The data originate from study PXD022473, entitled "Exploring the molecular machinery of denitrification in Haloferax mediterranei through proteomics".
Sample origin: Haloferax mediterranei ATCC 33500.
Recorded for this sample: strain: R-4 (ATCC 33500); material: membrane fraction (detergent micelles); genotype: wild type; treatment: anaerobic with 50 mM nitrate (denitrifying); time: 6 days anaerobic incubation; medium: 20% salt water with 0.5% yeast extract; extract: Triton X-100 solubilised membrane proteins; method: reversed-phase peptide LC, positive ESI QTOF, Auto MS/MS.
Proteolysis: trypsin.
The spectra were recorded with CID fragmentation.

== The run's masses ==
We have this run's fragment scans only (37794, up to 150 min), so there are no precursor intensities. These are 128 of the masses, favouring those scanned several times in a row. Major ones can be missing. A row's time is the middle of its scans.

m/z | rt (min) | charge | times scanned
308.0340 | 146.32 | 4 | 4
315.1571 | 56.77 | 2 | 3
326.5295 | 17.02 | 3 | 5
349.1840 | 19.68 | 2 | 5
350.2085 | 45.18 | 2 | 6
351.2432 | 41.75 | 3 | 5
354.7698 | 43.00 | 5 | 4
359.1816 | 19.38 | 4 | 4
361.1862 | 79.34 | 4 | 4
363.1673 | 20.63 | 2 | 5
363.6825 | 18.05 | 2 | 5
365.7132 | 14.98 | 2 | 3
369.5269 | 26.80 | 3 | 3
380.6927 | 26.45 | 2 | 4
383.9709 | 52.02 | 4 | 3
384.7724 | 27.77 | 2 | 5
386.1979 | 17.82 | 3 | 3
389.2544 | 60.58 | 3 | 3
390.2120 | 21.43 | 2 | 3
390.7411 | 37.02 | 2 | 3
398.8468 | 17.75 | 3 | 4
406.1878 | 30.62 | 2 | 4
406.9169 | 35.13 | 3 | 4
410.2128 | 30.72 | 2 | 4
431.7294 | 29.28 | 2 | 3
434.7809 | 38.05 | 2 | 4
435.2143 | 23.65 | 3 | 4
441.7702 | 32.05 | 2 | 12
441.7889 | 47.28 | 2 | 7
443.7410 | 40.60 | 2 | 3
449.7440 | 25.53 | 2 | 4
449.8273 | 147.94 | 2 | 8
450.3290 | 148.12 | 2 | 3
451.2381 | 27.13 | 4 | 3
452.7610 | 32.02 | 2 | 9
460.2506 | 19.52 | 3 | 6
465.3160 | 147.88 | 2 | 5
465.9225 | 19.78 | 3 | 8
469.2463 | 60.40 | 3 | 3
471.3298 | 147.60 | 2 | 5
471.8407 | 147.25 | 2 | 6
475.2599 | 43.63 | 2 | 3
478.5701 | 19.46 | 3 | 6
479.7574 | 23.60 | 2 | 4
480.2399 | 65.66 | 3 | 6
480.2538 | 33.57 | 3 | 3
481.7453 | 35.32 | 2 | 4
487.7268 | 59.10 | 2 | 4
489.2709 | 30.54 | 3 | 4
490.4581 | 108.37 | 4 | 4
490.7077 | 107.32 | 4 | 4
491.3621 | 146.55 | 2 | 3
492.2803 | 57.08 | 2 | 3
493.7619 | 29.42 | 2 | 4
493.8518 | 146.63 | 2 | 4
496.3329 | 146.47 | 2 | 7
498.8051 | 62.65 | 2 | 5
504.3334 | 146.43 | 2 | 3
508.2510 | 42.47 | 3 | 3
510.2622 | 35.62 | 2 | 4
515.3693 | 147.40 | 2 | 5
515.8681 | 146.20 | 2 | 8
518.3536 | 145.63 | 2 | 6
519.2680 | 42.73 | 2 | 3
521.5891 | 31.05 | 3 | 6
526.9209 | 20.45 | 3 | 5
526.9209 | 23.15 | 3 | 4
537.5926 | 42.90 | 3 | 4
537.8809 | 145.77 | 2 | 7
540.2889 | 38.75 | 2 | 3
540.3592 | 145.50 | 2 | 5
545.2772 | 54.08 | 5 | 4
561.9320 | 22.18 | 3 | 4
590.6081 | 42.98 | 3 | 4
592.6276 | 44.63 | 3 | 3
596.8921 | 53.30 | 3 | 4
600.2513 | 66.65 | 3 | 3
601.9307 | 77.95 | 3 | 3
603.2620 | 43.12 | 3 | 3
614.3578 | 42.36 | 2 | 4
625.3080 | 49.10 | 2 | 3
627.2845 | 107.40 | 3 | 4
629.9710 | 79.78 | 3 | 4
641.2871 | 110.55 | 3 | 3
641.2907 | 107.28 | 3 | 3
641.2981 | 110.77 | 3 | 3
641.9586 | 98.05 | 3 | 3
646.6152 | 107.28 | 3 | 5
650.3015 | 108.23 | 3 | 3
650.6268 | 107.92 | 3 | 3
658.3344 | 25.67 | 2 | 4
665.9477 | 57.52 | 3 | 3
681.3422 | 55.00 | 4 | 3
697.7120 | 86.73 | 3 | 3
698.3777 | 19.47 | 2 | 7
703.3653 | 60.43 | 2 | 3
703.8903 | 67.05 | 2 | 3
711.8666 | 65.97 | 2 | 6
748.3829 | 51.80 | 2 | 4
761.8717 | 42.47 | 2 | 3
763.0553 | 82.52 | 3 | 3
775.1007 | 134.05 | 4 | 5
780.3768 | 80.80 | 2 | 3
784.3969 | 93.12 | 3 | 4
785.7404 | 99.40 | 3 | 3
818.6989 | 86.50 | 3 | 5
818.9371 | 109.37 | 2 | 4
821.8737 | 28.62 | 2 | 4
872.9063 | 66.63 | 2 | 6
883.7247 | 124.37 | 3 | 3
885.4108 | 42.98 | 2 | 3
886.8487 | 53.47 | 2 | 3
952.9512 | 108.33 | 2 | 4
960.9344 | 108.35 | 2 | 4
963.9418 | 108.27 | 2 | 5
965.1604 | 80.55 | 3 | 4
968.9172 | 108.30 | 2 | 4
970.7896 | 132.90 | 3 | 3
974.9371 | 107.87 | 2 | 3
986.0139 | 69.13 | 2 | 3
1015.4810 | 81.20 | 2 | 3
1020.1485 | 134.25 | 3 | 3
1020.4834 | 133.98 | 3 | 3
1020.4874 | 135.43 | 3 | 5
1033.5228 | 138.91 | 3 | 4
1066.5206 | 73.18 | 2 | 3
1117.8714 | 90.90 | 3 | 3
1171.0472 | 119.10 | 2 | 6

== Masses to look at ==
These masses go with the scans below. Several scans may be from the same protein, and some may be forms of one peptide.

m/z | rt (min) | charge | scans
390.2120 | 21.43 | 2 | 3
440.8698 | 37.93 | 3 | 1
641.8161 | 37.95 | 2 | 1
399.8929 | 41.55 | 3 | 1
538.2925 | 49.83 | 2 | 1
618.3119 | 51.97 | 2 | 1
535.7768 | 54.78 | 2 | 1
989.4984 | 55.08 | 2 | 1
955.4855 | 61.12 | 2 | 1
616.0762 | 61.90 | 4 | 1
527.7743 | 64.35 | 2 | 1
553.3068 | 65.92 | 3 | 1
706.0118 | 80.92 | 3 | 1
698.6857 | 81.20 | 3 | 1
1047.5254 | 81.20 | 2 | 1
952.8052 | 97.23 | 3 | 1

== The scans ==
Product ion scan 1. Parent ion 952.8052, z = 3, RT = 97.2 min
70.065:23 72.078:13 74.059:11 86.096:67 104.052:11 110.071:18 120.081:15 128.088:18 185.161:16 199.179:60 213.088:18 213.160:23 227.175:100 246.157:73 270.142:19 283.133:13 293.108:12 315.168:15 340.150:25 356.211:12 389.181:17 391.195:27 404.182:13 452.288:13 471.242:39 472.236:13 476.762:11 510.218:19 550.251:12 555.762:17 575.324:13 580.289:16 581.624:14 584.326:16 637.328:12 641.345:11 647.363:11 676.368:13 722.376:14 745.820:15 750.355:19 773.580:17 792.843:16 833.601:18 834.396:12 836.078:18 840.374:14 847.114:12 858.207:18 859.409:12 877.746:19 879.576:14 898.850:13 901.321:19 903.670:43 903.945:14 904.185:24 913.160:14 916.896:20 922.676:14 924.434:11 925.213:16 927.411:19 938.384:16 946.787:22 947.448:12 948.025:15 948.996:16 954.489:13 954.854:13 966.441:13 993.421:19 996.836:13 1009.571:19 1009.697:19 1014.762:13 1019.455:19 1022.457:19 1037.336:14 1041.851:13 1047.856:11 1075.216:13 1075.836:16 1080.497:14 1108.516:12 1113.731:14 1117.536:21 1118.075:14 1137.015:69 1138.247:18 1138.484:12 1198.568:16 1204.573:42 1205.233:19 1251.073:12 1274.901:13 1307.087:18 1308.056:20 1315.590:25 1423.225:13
Interpreted peaks: no assignments
Rank 1: no confident match

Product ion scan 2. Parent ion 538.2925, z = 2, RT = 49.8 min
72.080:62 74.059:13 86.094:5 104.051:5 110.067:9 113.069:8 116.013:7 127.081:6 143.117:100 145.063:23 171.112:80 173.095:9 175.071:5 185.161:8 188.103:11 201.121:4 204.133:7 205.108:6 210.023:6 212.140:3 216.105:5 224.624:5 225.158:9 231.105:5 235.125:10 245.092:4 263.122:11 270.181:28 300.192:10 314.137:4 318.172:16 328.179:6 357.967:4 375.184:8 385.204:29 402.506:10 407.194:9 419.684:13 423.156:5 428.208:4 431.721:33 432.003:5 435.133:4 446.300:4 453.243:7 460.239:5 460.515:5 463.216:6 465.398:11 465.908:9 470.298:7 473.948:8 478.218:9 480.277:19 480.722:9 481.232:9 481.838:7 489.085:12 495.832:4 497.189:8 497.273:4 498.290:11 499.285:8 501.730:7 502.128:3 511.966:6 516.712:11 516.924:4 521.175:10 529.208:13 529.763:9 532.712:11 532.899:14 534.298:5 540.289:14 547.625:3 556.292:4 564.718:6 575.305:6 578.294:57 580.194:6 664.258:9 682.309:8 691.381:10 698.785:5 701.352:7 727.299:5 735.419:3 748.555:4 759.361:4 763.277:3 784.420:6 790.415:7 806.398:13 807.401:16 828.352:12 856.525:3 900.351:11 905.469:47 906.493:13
Interpreted peaks: 204.133 (y2 +GK); 318.172 (y4 +GG); 481.232 (y5 +Y); 578.294 (y6 +P); 691.381 (y7 +I); 806.398 (y8 +D); 905.469 (y9 +V); 453.243 (y9²⁺); 171.112 (b2 +AV); 270.181 (b3 +V); 385.204 (b4 +D); 498.290 (b5 +I); 480.277 (b5-H2O); 143.117 (a2); 470.298 (a5); 72.080 (imm(V)); 86.094 (imm(L/I))
Rank 1: AVVDIPYGGGK
Conf.: confident, 99%
Runners-up: none
Source protein: Glutamate dehydrogenase (gdhA1, I3R4R5)

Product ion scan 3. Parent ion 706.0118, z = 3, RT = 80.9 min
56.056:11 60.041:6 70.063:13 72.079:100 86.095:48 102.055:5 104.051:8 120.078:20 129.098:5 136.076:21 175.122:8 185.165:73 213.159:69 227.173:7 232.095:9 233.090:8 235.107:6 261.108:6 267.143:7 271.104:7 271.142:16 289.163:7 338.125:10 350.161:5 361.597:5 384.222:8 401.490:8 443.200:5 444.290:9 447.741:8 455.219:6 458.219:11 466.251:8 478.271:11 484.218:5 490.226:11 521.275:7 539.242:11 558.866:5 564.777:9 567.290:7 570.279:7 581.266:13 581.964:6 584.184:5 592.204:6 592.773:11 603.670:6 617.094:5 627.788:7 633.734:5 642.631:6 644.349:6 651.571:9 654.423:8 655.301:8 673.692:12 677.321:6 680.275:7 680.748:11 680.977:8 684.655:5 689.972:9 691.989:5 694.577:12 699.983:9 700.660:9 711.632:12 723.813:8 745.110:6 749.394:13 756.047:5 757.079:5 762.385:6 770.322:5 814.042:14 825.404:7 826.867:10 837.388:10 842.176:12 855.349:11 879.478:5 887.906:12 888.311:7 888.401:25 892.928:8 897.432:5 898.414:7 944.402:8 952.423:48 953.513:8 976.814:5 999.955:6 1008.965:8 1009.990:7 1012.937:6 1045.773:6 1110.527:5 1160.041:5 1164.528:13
Interpreted peaks: no assignments
Rank 1: no confident match

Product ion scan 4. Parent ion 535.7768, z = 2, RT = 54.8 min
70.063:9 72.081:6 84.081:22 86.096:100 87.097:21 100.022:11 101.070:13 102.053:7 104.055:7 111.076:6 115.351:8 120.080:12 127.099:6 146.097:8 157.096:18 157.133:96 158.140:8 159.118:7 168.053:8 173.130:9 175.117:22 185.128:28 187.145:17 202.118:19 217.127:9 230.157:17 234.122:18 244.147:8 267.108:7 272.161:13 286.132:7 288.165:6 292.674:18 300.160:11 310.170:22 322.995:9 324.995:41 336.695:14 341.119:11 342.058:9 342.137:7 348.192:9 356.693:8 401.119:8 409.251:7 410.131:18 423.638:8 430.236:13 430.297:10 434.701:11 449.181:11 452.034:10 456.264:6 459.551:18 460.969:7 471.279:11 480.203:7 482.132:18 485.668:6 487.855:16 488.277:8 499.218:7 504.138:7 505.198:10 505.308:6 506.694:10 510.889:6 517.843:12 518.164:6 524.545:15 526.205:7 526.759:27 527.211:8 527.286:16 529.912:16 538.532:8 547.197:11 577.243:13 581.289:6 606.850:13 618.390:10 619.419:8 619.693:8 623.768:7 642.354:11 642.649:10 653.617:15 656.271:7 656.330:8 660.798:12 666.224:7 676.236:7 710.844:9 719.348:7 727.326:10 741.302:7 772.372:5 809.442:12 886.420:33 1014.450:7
Interpreted peaks: 310.170 (y2 +YK); 409.251 (y3 +V); 886.420 (y7); 185.128 (b2 +AL); 272.161 (b3 +S); 434.701 (y7-H2O²⁺); 157.133 (a2); 526.759 (parent-H2O²⁺); 72.081 (imm(V)); 84.081 (imm(K-NH3)); 86.096 (imm(L/I)); 104.055 (imm(M)); 87.097 (imm(L/I) M+1)
Rank 1: ALSGWM(+15.99)VYK
Conf.: leaning, 75%
Runners-up: none
Source protein: Glutamate dehydrogenase (gdhA1, I3R4R5), if the peptide is right

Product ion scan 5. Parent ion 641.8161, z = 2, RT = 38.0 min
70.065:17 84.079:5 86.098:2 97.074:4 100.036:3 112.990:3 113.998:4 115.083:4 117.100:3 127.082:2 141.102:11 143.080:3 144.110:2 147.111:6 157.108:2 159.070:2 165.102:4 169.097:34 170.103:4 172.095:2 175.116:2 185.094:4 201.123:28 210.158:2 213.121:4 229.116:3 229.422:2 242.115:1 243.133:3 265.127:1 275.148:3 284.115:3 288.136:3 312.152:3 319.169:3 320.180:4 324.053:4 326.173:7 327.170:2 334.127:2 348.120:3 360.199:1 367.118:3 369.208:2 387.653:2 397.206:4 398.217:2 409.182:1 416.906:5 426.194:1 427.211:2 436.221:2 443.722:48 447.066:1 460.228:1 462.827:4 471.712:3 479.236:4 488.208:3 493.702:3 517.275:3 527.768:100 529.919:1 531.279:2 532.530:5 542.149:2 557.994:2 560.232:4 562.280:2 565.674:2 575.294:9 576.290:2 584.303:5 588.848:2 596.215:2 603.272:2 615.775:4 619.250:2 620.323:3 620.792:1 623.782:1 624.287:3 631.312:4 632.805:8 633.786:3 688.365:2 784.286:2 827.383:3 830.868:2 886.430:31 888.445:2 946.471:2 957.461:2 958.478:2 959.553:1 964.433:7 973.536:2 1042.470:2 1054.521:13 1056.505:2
Interpreted peaks: 175.116 (y1 +R); 360.199 (y3 +GQ); 575.294 (y5 +NT); 886.430 (y8 +PDV); 443.722 (y8²⁺); 957.461 (y9 +A); 479.236 (y9²⁺); 1054.521 (y10 +P); 527.768 (y10²⁺); 584.303 (y11²⁺ +I); 229.116 (b2 +DI); 326.173 (b3 +P); 397.206 (b4 +A); 157.108 (y1-H2O); 201.123 (a2); 369.208 (a4); 632.805 (parent-H2O²⁺); 141.102 (int. PA-CO); 169.097 (int. PA); 312.152 (int. PDV); 426.194 (int. PDVN); 70.065 (imm(P)); 86.098 (imm(L/I))
Rank 1: DIPAPDVNTGQR
Conf.: fairly confident, 90%
Runners-up: none
Source protein: Glutamate dehydrogenase (gdhA1, I3R4R5)

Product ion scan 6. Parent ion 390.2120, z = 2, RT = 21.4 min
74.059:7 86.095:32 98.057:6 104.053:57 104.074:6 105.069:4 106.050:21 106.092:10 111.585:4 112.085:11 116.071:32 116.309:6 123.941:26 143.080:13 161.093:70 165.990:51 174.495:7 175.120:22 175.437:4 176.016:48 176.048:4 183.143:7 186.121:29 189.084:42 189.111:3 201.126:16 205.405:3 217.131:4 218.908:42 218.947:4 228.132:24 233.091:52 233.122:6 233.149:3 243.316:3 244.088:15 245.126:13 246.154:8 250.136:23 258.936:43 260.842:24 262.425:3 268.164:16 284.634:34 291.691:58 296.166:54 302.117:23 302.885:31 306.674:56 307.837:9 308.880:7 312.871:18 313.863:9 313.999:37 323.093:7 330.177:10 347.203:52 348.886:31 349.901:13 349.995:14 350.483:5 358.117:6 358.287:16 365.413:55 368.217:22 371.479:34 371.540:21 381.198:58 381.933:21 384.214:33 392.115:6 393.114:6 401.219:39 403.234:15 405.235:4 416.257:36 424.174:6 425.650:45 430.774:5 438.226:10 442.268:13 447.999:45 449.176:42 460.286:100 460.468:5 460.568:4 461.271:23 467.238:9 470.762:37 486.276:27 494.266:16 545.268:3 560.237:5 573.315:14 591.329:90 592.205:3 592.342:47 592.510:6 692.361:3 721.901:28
Interpreted peaks: 175.120 (y1 +R); 246.154 (y2 +A); 347.203 (y3 +T); 460.286 (y4 +L); 591.329 (y5 +M); 296.166 (y5²⁺); 189.084 (b2 +ST); 330.177 (y3-NH3); 573.315 (y5-H2O); 302.117 (b3-H2O); 161.093 (a2); 381.198 (parent-H2O²⁺); 74.059 (imm(T)); 86.095 (imm(L/I)); 104.053 (imm(M)); 112.085 (imm(R-NH3))
Rank 1: STMLTAR
Conf.: fairly confident, 90%
Runners-up: none
Source protein: Glutamate dehydrogenase (gdhA1, I3R4R5)

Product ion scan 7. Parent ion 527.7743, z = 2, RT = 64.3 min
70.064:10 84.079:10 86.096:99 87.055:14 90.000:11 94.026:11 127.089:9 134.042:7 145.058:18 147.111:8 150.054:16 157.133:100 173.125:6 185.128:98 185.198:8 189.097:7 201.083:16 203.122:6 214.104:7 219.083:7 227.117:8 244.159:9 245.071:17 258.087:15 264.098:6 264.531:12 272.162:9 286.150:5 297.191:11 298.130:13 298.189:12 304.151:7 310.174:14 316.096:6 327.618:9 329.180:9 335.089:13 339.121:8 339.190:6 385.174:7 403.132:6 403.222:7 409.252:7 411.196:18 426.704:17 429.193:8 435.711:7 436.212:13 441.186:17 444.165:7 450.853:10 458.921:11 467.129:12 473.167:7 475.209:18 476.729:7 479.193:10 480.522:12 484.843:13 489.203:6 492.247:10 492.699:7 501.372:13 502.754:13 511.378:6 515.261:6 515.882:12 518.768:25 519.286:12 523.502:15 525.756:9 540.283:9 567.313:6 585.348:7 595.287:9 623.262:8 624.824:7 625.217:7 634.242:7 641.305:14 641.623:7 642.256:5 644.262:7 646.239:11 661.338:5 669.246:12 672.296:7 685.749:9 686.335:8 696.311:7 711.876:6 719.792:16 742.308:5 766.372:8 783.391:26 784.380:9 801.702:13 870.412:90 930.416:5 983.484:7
Interpreted peaks: 147.111 (y1 +K); 310.174 (y2 +Y); 409.252 (y3 +V); 540.283 (y4 +M); 783.391 (y6 +GW); 870.412 (y7 +S); 435.711 (y7²⁺); 983.484 (y8 +L); 492.247 (y8²⁺); 185.128 (b2 +AL); 272.162 (b3 +S); 329.180 (b4 +G); 515.261 (b5 +W); 766.372 (y6-NH3); 426.704 (y7-H2O²⁺); 157.133 (a2); 518.768 (parent-H2O²⁺); 84.079 (imm(K-NH3)); 86.096 (imm(L/I))
Rank 1: ALSGWMVYK
Conf.: confident, 99%
Runners-up: none
Source protein: Glutamate dehydrogenase (gdhA1, I3R4R5)

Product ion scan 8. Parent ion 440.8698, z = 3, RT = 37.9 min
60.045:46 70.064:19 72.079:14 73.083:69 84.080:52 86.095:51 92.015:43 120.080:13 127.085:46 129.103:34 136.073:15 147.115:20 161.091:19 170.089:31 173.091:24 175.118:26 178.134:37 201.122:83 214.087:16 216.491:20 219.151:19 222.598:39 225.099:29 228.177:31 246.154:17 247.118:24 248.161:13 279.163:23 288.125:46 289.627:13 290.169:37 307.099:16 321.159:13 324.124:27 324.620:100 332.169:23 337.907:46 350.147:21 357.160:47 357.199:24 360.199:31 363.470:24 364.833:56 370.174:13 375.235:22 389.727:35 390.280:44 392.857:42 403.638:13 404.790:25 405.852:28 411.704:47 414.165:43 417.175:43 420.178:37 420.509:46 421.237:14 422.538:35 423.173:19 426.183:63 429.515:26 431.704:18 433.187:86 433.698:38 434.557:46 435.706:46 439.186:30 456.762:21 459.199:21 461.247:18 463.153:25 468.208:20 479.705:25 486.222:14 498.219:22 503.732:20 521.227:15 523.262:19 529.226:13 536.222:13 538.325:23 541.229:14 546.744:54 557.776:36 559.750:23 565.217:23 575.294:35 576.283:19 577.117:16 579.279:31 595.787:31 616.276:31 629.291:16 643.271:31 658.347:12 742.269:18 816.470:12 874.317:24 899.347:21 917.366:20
Interpreted peaks: 175.118 (y1 +R); 360.199 (y3 +GQ); 461.247 (y4 +T); 575.294 (y5 +N); 414.165 (y7²⁺ +D(+37.95)V); 498.219 (y9²⁺ +AP); 546.744 (y10²⁺ +P); 364.833 (y10³⁺); 201.122 (a2); 70.064 (imm(P)); 72.079 (imm(V)); 86.095 (imm(L/I))
Rank 1: DIPAPDVNTGQR with a calcium ion in place of two protons (+37.947 Da); the site is not settled
Conf.: tentative, 40%
Runners-up: none
Source protein: Glutamate dehydrogenase (gdhA1, I3R4R5), if the peptide is right

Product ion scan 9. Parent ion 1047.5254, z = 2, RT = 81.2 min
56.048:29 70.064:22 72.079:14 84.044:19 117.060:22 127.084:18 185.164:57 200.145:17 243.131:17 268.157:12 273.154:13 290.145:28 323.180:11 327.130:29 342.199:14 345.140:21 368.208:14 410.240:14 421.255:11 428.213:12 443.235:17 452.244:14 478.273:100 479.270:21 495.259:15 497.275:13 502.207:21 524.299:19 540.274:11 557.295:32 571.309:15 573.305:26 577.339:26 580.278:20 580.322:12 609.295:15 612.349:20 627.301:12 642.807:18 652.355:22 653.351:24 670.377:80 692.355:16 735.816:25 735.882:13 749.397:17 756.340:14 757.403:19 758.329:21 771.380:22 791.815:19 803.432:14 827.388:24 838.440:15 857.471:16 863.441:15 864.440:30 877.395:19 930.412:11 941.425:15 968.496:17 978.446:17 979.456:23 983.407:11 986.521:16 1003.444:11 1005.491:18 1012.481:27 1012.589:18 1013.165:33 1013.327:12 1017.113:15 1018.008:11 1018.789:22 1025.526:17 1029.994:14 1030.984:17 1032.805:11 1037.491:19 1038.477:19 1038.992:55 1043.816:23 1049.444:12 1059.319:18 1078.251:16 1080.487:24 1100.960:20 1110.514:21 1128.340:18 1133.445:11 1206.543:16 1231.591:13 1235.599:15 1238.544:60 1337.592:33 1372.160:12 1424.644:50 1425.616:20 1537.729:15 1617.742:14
Interpreted peaks: 421.255 (y3 +VFR); 478.273 (y4 +G); 577.339 (y5 +V); 749.397 (y7 +GD); 863.441 (y8 +N); 978.446 (y9 +D); 1238.544 (y11 +EM); 1337.592 (y12 +V); 1424.644 (y13 +S); 1537.729 (y14 +L); 941.425 (y17²⁺ +ETN); 342.199 (b3 +VLE); 557.295 (b5 +TN); 670.377 (b6 +L); 757.403 (b7 +S); 1231.591 (b11); 540.274 (b5-NH3); 652.355 (b6-H2O); 653.351 (b6-NH3); 968.496 (b9-NH3); 185.164 (a2); 1038.992 (parent-NH3²⁺); 327.130 (int. ETN-H2O); 345.140 (int. ETN); 72.079 (imm(V)); 84.044 (imm(E-H2O))
Rank 1: VLETNLSVEMDNGDVGVFR
Conf.: fairly confident, 90%
Runners-up: none
Source protein: Glutamate dehydrogenase (gdhA1, I3R4R5)

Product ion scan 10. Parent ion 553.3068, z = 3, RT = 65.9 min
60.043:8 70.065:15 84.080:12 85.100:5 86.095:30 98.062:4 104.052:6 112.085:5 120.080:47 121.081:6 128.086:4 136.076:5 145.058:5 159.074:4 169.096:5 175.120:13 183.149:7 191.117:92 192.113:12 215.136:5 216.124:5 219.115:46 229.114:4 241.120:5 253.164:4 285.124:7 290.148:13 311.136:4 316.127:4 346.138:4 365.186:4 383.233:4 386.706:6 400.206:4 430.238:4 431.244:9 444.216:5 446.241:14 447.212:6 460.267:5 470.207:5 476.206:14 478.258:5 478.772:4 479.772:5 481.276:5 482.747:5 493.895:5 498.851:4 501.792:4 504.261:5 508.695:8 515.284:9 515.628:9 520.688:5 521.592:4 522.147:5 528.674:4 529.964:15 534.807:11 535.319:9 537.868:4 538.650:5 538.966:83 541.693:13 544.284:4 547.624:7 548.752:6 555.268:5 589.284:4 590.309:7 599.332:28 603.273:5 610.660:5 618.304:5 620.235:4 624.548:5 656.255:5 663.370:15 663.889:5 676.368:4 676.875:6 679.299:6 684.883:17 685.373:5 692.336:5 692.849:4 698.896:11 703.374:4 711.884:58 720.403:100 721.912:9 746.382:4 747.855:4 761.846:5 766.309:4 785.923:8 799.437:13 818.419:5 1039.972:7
Interpreted peaks: 175.120 (y1 +R); 476.206 (y4 +GED); 589.284 (y5 +I); 799.437 (y7 +PL); 534.807 (y9²⁺ +LR); 599.332 (y10²⁺ +E); 720.403 (y12²⁺ +AK(+43.01)); 219.115 (b2 +AF); 290.148 (b3 +A); 703.374 (b6 +K(+43.01)EL); 430.238 (b7²⁺ +R); 478.772 (b8²⁺ +P); 535.319 (b9²⁺ +L); 684.883 (b12²⁺ +IGE); 711.884 (y12-NH3²⁺); 444.216 (b4-NH3); 685.373 (b6-H2O); 676.368 (b12-NH3²⁺); 191.117 (a2); 547.624 (parent-NH3³⁺); 70.065 (imm(P)); 86.095 (imm(L/I)); 112.085 (imm(R-NH3)); 120.080 (imm(F)); 676.875 (b12-NH3²⁺ M+1)
Rank 1: AFAK(+43.01)ELRPLIGEDR
Conf.: leaning, 65%
Runners-up: none
Source protein: Glutamate dehydrogenase (gdhA1, I3R4R5), if the peptide is right

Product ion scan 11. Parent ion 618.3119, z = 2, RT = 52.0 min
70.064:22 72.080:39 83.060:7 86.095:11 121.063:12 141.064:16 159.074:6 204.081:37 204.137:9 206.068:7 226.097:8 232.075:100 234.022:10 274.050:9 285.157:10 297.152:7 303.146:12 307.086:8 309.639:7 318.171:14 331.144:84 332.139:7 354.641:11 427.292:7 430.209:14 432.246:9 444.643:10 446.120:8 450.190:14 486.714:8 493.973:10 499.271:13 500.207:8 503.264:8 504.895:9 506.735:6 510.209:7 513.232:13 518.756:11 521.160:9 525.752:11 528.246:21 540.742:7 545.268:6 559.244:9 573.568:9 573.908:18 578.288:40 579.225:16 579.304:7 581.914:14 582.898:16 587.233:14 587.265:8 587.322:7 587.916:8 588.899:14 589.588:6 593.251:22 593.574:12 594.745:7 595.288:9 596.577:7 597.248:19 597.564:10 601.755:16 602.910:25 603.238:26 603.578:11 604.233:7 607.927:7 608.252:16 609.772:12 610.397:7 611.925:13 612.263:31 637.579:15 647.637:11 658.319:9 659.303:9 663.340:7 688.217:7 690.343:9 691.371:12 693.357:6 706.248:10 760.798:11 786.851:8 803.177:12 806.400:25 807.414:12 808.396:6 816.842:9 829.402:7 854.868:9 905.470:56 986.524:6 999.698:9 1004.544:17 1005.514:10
Against scan 2, this peptide measures about 160.04 Da heavier. Shared peaks include that scan's y2, y4, y6, y7, y8 and y9. Shifted by that mass: that scan's b2 to 331.144 (b3 here), b3 to 430.209 (b4 here), b5 to 658.319 (b6 here).
Interpreted peaks: 204.137 (y2 +GK); 318.171 (y4 +GG); 578.288 (y6 +PY); 691.371 (y7 +I); 806.400 (y8 +D); 905.470 (y9 +V); 1004.544 (y10 +V); 232.075 (b2 +C(+57.02)A); 331.144 (b3 +V); 430.209 (b4 +V); 658.319 (b6 +DI); 986.524 (y10-H2O); 204.081 (a2); 303.146 (a3); 70.064 (imm(P)); 72.080 (imm(V)); 86.095 (imm(L/I))
Rank 1: C(+57.02)AVVDIPYGGGK
Conf.: confident, 99%
Runners-up: none
Source protein: Glutamate dehydrogenase (gdhA1, I3R4R5)

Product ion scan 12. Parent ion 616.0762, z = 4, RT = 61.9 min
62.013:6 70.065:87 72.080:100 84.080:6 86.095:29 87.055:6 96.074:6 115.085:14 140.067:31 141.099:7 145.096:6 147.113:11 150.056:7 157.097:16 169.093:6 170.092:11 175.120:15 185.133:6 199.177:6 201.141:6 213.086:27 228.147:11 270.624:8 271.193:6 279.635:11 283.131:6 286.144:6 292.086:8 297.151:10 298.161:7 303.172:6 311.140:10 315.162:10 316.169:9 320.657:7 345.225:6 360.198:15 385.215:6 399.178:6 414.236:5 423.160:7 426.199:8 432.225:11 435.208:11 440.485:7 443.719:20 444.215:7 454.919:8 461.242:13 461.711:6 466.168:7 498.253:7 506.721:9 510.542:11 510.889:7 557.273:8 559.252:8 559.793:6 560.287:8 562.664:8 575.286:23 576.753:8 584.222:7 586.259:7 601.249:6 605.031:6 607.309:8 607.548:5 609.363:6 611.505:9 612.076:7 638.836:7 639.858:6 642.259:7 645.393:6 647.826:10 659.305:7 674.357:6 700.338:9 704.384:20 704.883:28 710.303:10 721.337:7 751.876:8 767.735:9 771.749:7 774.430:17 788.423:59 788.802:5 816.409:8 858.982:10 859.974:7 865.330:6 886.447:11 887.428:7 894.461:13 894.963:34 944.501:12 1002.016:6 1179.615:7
Relative to scan 5, the neutral mass is about 1178.66 Da heavier. Shared peaks include scan 5's y1, y3, y5, y8 and y8²⁺.
Interpreted peaks: 175.120 (y1 +R); 303.172 (y2 +Q); 360.198 (y3 +G); 461.242 (y4 +T); 575.286 (y5 +N); 674.357 (y6 +V); 886.447 (y8 +PD); 443.719 (y8²⁺); 609.363 (b5); 647.826 (b11²⁺); 432.225 (b11³⁺); 704.384 (b12²⁺ +I); 788.423 (b14²⁺ +PA); 894.461 (b16²⁺ +PD); 286.144 (y2-NH3); 444.215 (y4-NH3); 557.273 (y5-H2O); 279.635 (y5-NH3²⁺); 435.208 (y8-NH3²⁺); 638.836 (b11-H2O²⁺); 213.086 (int. PD); 297.151 (int. VNT-H2O); 315.162 (int. VNT); 385.215 (int. RDI); 70.065 (imm(P)); 72.080 (imm(V)); 86.095 (imm(L/I)); 87.055 (imm(N)); 704.883 (b12²⁺ M+1)
Rank 1: ELRPLIGEDRDIPAPDVNTGQR
Conf.: fairly confident, 90%
Runners-up: none
Source protein: Glutamate dehydrogenase (gdhA1, I3R4R5)

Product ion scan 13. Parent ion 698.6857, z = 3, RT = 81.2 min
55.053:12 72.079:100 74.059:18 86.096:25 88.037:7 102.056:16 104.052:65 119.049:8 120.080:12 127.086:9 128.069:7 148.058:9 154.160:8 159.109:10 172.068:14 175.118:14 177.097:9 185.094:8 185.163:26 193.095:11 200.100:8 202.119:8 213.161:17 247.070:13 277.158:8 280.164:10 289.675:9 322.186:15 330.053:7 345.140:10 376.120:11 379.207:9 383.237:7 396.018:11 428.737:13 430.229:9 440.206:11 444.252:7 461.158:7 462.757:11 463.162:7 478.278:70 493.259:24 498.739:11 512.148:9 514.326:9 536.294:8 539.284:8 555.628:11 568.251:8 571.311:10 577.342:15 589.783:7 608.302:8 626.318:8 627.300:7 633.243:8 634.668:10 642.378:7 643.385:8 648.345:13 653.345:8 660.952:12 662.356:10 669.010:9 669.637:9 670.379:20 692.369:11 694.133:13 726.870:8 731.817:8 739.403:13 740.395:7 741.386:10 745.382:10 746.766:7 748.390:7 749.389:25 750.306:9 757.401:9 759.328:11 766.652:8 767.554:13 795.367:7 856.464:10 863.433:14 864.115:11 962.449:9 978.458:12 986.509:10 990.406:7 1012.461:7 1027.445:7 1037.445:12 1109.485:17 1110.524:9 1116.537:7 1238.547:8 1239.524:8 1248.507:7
The same neutral mass as scan 9, in a different charge state and at about the same time. The peaks in common include that scan's b6, b7, y4, y5, y7, y8, y9 and y11.
Interpreted peaks: 175.118 (y1 +R); 322.186 (y2 +F); 478.278 (y4 +GV); 577.342 (y5 +V); 692.369 (y6 +D); 749.389 (y7 +G); 863.433 (y8 +N); 978.458 (y9 +D); 1109.485 (y10 +M); 1238.547 (y11 +E); 213.161 (b2 +VL); 670.379 (b6); 757.401 (b7 +S); 856.464 (b8 +V); 539.284 (b5-H2O); 653.345 (b6-NH3); 739.403 (b7-H2O); 740.395 (b7-NH3); 185.163 (a2); 642.378 (a6); 345.140 (int. ETN); 72.079 (imm(V)); 74.059 (imm(T)); 86.096 (imm(L/I)); 102.056 (imm(E)); 104.052 (imm(M)); 120.080 (imm(F))
Rank 1: VLETNLSVEMDNGDVGVFR
Conf.: fairly confident, 90%
Runners-up: none
Source protein: Glutamate dehydrogenase (gdhA1, I3R4R5)

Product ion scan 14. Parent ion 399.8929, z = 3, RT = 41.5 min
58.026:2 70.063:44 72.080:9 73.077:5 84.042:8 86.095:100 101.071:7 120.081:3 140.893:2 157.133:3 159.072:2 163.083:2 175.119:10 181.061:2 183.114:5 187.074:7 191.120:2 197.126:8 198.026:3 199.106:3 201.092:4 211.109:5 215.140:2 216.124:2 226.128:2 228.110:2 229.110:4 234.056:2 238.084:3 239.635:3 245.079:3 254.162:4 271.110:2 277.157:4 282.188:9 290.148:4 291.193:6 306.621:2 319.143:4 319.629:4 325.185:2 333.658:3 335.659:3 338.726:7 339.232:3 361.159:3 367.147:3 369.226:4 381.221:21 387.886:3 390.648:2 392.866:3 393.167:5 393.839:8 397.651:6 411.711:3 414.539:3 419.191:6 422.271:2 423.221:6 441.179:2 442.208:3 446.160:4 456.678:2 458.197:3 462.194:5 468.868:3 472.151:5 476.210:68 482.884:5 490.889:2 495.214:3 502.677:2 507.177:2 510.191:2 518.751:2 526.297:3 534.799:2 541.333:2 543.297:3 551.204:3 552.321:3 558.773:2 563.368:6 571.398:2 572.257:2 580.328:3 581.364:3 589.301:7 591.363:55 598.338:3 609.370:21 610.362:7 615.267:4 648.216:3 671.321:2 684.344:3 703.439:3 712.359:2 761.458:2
Interpreted peaks: 175.119 (y1 +R); 290.148 (y2 +D); 419.191 (y3 +E); 476.210 (y4 +G); 589.301 (y5 +I); 609.370 (b5); 201.092 (y3-H2O²⁺); 458.197 (y4-H2O); 572.257 (y5-NH3); 526.297 (y9-NH3²⁺); 381.221 (b3-H2O); 191.120 (b3-H2O²⁺); 591.363 (b5-H2O); 761.458 (b7-H2O); 215.140 (a2); 187.074 (int. GE); 245.079 (int. ED); 254.162 (int. RP); 70.063 (imm(P)); 86.095 (imm(L/I))
Rank 1: ELRPLIGEDR
Conf.: confident, 98%
Runners-up: none
Source protein: Glutamate dehydrogenase (gdhA1, I3R4R5)

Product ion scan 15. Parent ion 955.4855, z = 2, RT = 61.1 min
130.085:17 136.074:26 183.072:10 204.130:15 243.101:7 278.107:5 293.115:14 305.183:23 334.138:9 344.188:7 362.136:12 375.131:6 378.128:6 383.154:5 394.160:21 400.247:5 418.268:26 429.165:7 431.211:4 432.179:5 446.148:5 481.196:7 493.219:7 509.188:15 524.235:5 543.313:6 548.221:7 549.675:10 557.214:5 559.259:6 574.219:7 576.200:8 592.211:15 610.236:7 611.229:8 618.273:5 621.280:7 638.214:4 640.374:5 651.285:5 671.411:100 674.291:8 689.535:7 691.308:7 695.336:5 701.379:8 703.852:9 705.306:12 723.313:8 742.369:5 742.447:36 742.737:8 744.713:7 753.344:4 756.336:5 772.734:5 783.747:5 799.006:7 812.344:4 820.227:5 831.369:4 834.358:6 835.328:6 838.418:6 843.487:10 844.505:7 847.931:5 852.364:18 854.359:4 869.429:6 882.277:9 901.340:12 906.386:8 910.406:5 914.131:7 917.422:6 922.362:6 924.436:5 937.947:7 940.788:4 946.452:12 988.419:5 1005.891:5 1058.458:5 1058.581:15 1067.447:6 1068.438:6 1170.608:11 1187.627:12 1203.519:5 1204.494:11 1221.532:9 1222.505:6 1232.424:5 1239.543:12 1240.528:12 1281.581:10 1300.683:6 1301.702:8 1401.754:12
Interpreted peaks: 305.183 (y3 +TGK); 418.268 (y4 +I); 671.411 (y7 +PGV); 742.447 (y8 +A); 843.487 (y9 +T); 1058.581 (y11 +NT); 1187.627 (y12 +E); 1401.754 (y14 +TL); 701.379 (y14²⁺); 509.188 (b4); 610.236 (b5 +T); 723.313 (b6 +L); 852.364 (b7 +E); 1067.447 (b9 +NT); 1239.543 (b11 +TA); 130.085 (y1-NH3); 1170.608 (y12-NH3); 838.418 (y16-H2O²⁺); 362.136 (b3-H2O); 705.306 (b6-H2O); 834.358 (b7-H2O); 1221.532 (b11-H2O); 1222.505 (b11-NH3); 481.196 (a4); 946.452 (parent-H2O²⁺); 293.115 (int. YE); 394.160 (int. TYE); 136.074 (imm(Y))
Rank 1: DTYETLENTTAPGVITGK
Conf.: fairly confident, 90%
Runners-up: none
Source protein: Glutamate dehydrogenase (gdhA1, I3R4R5)

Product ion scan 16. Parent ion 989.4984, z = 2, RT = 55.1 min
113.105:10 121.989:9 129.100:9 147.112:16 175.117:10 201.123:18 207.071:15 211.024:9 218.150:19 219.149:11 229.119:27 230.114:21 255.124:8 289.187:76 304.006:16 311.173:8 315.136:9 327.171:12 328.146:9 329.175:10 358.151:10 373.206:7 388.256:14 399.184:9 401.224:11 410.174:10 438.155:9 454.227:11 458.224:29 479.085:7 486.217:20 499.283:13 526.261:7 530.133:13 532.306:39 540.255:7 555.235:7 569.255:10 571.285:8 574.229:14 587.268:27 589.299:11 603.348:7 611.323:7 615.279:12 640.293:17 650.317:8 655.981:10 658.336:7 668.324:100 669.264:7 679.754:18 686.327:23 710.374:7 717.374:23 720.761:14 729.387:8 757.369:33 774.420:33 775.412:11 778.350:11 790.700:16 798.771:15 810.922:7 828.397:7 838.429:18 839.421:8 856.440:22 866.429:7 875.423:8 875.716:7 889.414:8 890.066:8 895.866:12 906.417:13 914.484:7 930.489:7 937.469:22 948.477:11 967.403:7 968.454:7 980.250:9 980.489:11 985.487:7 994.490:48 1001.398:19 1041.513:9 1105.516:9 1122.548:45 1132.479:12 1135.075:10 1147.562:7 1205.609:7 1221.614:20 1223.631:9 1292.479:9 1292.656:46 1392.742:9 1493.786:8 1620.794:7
Interpreted peaks: 147.112 (y1 +K); 218.150 (y2 +A); 289.187 (y3 +A); 388.256 (y4 +V); 532.306 (y6 +GS); 603.348 (y7 +A); 774.420 (y9 +GN); 937.469 (y10 +Y); 994.490 (y11 +G); 1122.548 (y12 +Q); 1221.614 (y13 +V); 611.323 (y13²⁺); 1292.656 (y14 +A); 810.922 (y18²⁺); 229.119 (b2 +DI); 486.217 (b5 +EGA); 587.268 (b6 +T); 686.327 (b7 +V); 757.369 (b8 +A); 856.440 (b9 +V); 1041.513 (b11 +QG); 129.100 (y1-H2O); 1105.516 (y12-NH3); 866.429 (y19-H2O²⁺); 569.255 (b6-H2O); 668.324 (b7-H2O); 838.429 (b9-H2O); 201.123 (a2); 458.224 (a5); 658.336 (a7); 980.489 (parent-H2O²⁺); 230.114 (int. GAT)
Rank 1: DIEGATVAVQGYGNAGSVAAK
Conf.: confident, 99%
Runners-up: none
Source protein: Glutamate dehydrogenase (gdhA1, I3R4R5)

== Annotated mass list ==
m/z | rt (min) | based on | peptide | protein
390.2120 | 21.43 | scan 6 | STMLTAR | gdhA1
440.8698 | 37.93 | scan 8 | DIPAPDVNTGQR and a calcium ion in place of two protons (+37.947 Da), position not fixed by the fragments (only a guess) | gdhA1, if the peptide is right
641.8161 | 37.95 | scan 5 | DIPAPDVNTGQR | gdhA1
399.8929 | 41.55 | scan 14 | ELRPLIGEDR | gdhA1
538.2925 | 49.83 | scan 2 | AVVDIPYGGGK | gdhA1
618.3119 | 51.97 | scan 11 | C(+57.02)AVVDIPYGGGK | gdhA1
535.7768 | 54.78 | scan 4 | ALSGWM(+15.99)VYK (uncertain) | gdhA1, if the peptide is right
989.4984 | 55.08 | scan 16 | DIEGATVAVQGYGNAGSVAAK | gdhA1
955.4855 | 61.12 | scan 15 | DTYETLENTTAPGVITGK | gdhA1
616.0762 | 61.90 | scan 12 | ELRPLIGEDRDIPAPDVNTGQR | gdhA1
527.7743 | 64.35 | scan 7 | ALSGWMVYK | gdhA1
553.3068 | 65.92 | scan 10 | AFAK(+43.01)ELRPLIGEDR (uncertain) | gdhA1, if the peptide is right
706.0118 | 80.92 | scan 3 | unassigned | -
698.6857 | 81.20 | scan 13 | VLETNLSVEMDNGDVGVFR | gdhA1
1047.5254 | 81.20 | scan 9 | VLETNLSVEMDNGDVGVFR | gdhA1
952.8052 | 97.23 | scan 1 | unassigned | -

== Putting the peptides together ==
- Scans 2, 5, 6, 7, 9, 11, 12, 13, 14, 15 and 16: 10 peptides of Glutamate dehydrogenase (gdhA1, I3R4R5). These scans cover residues 38-56, 86-106, 131-152, 159-176, 193-199 and 208-228 of its 417 residues. Scans 4, 8 and 10 may belong here too.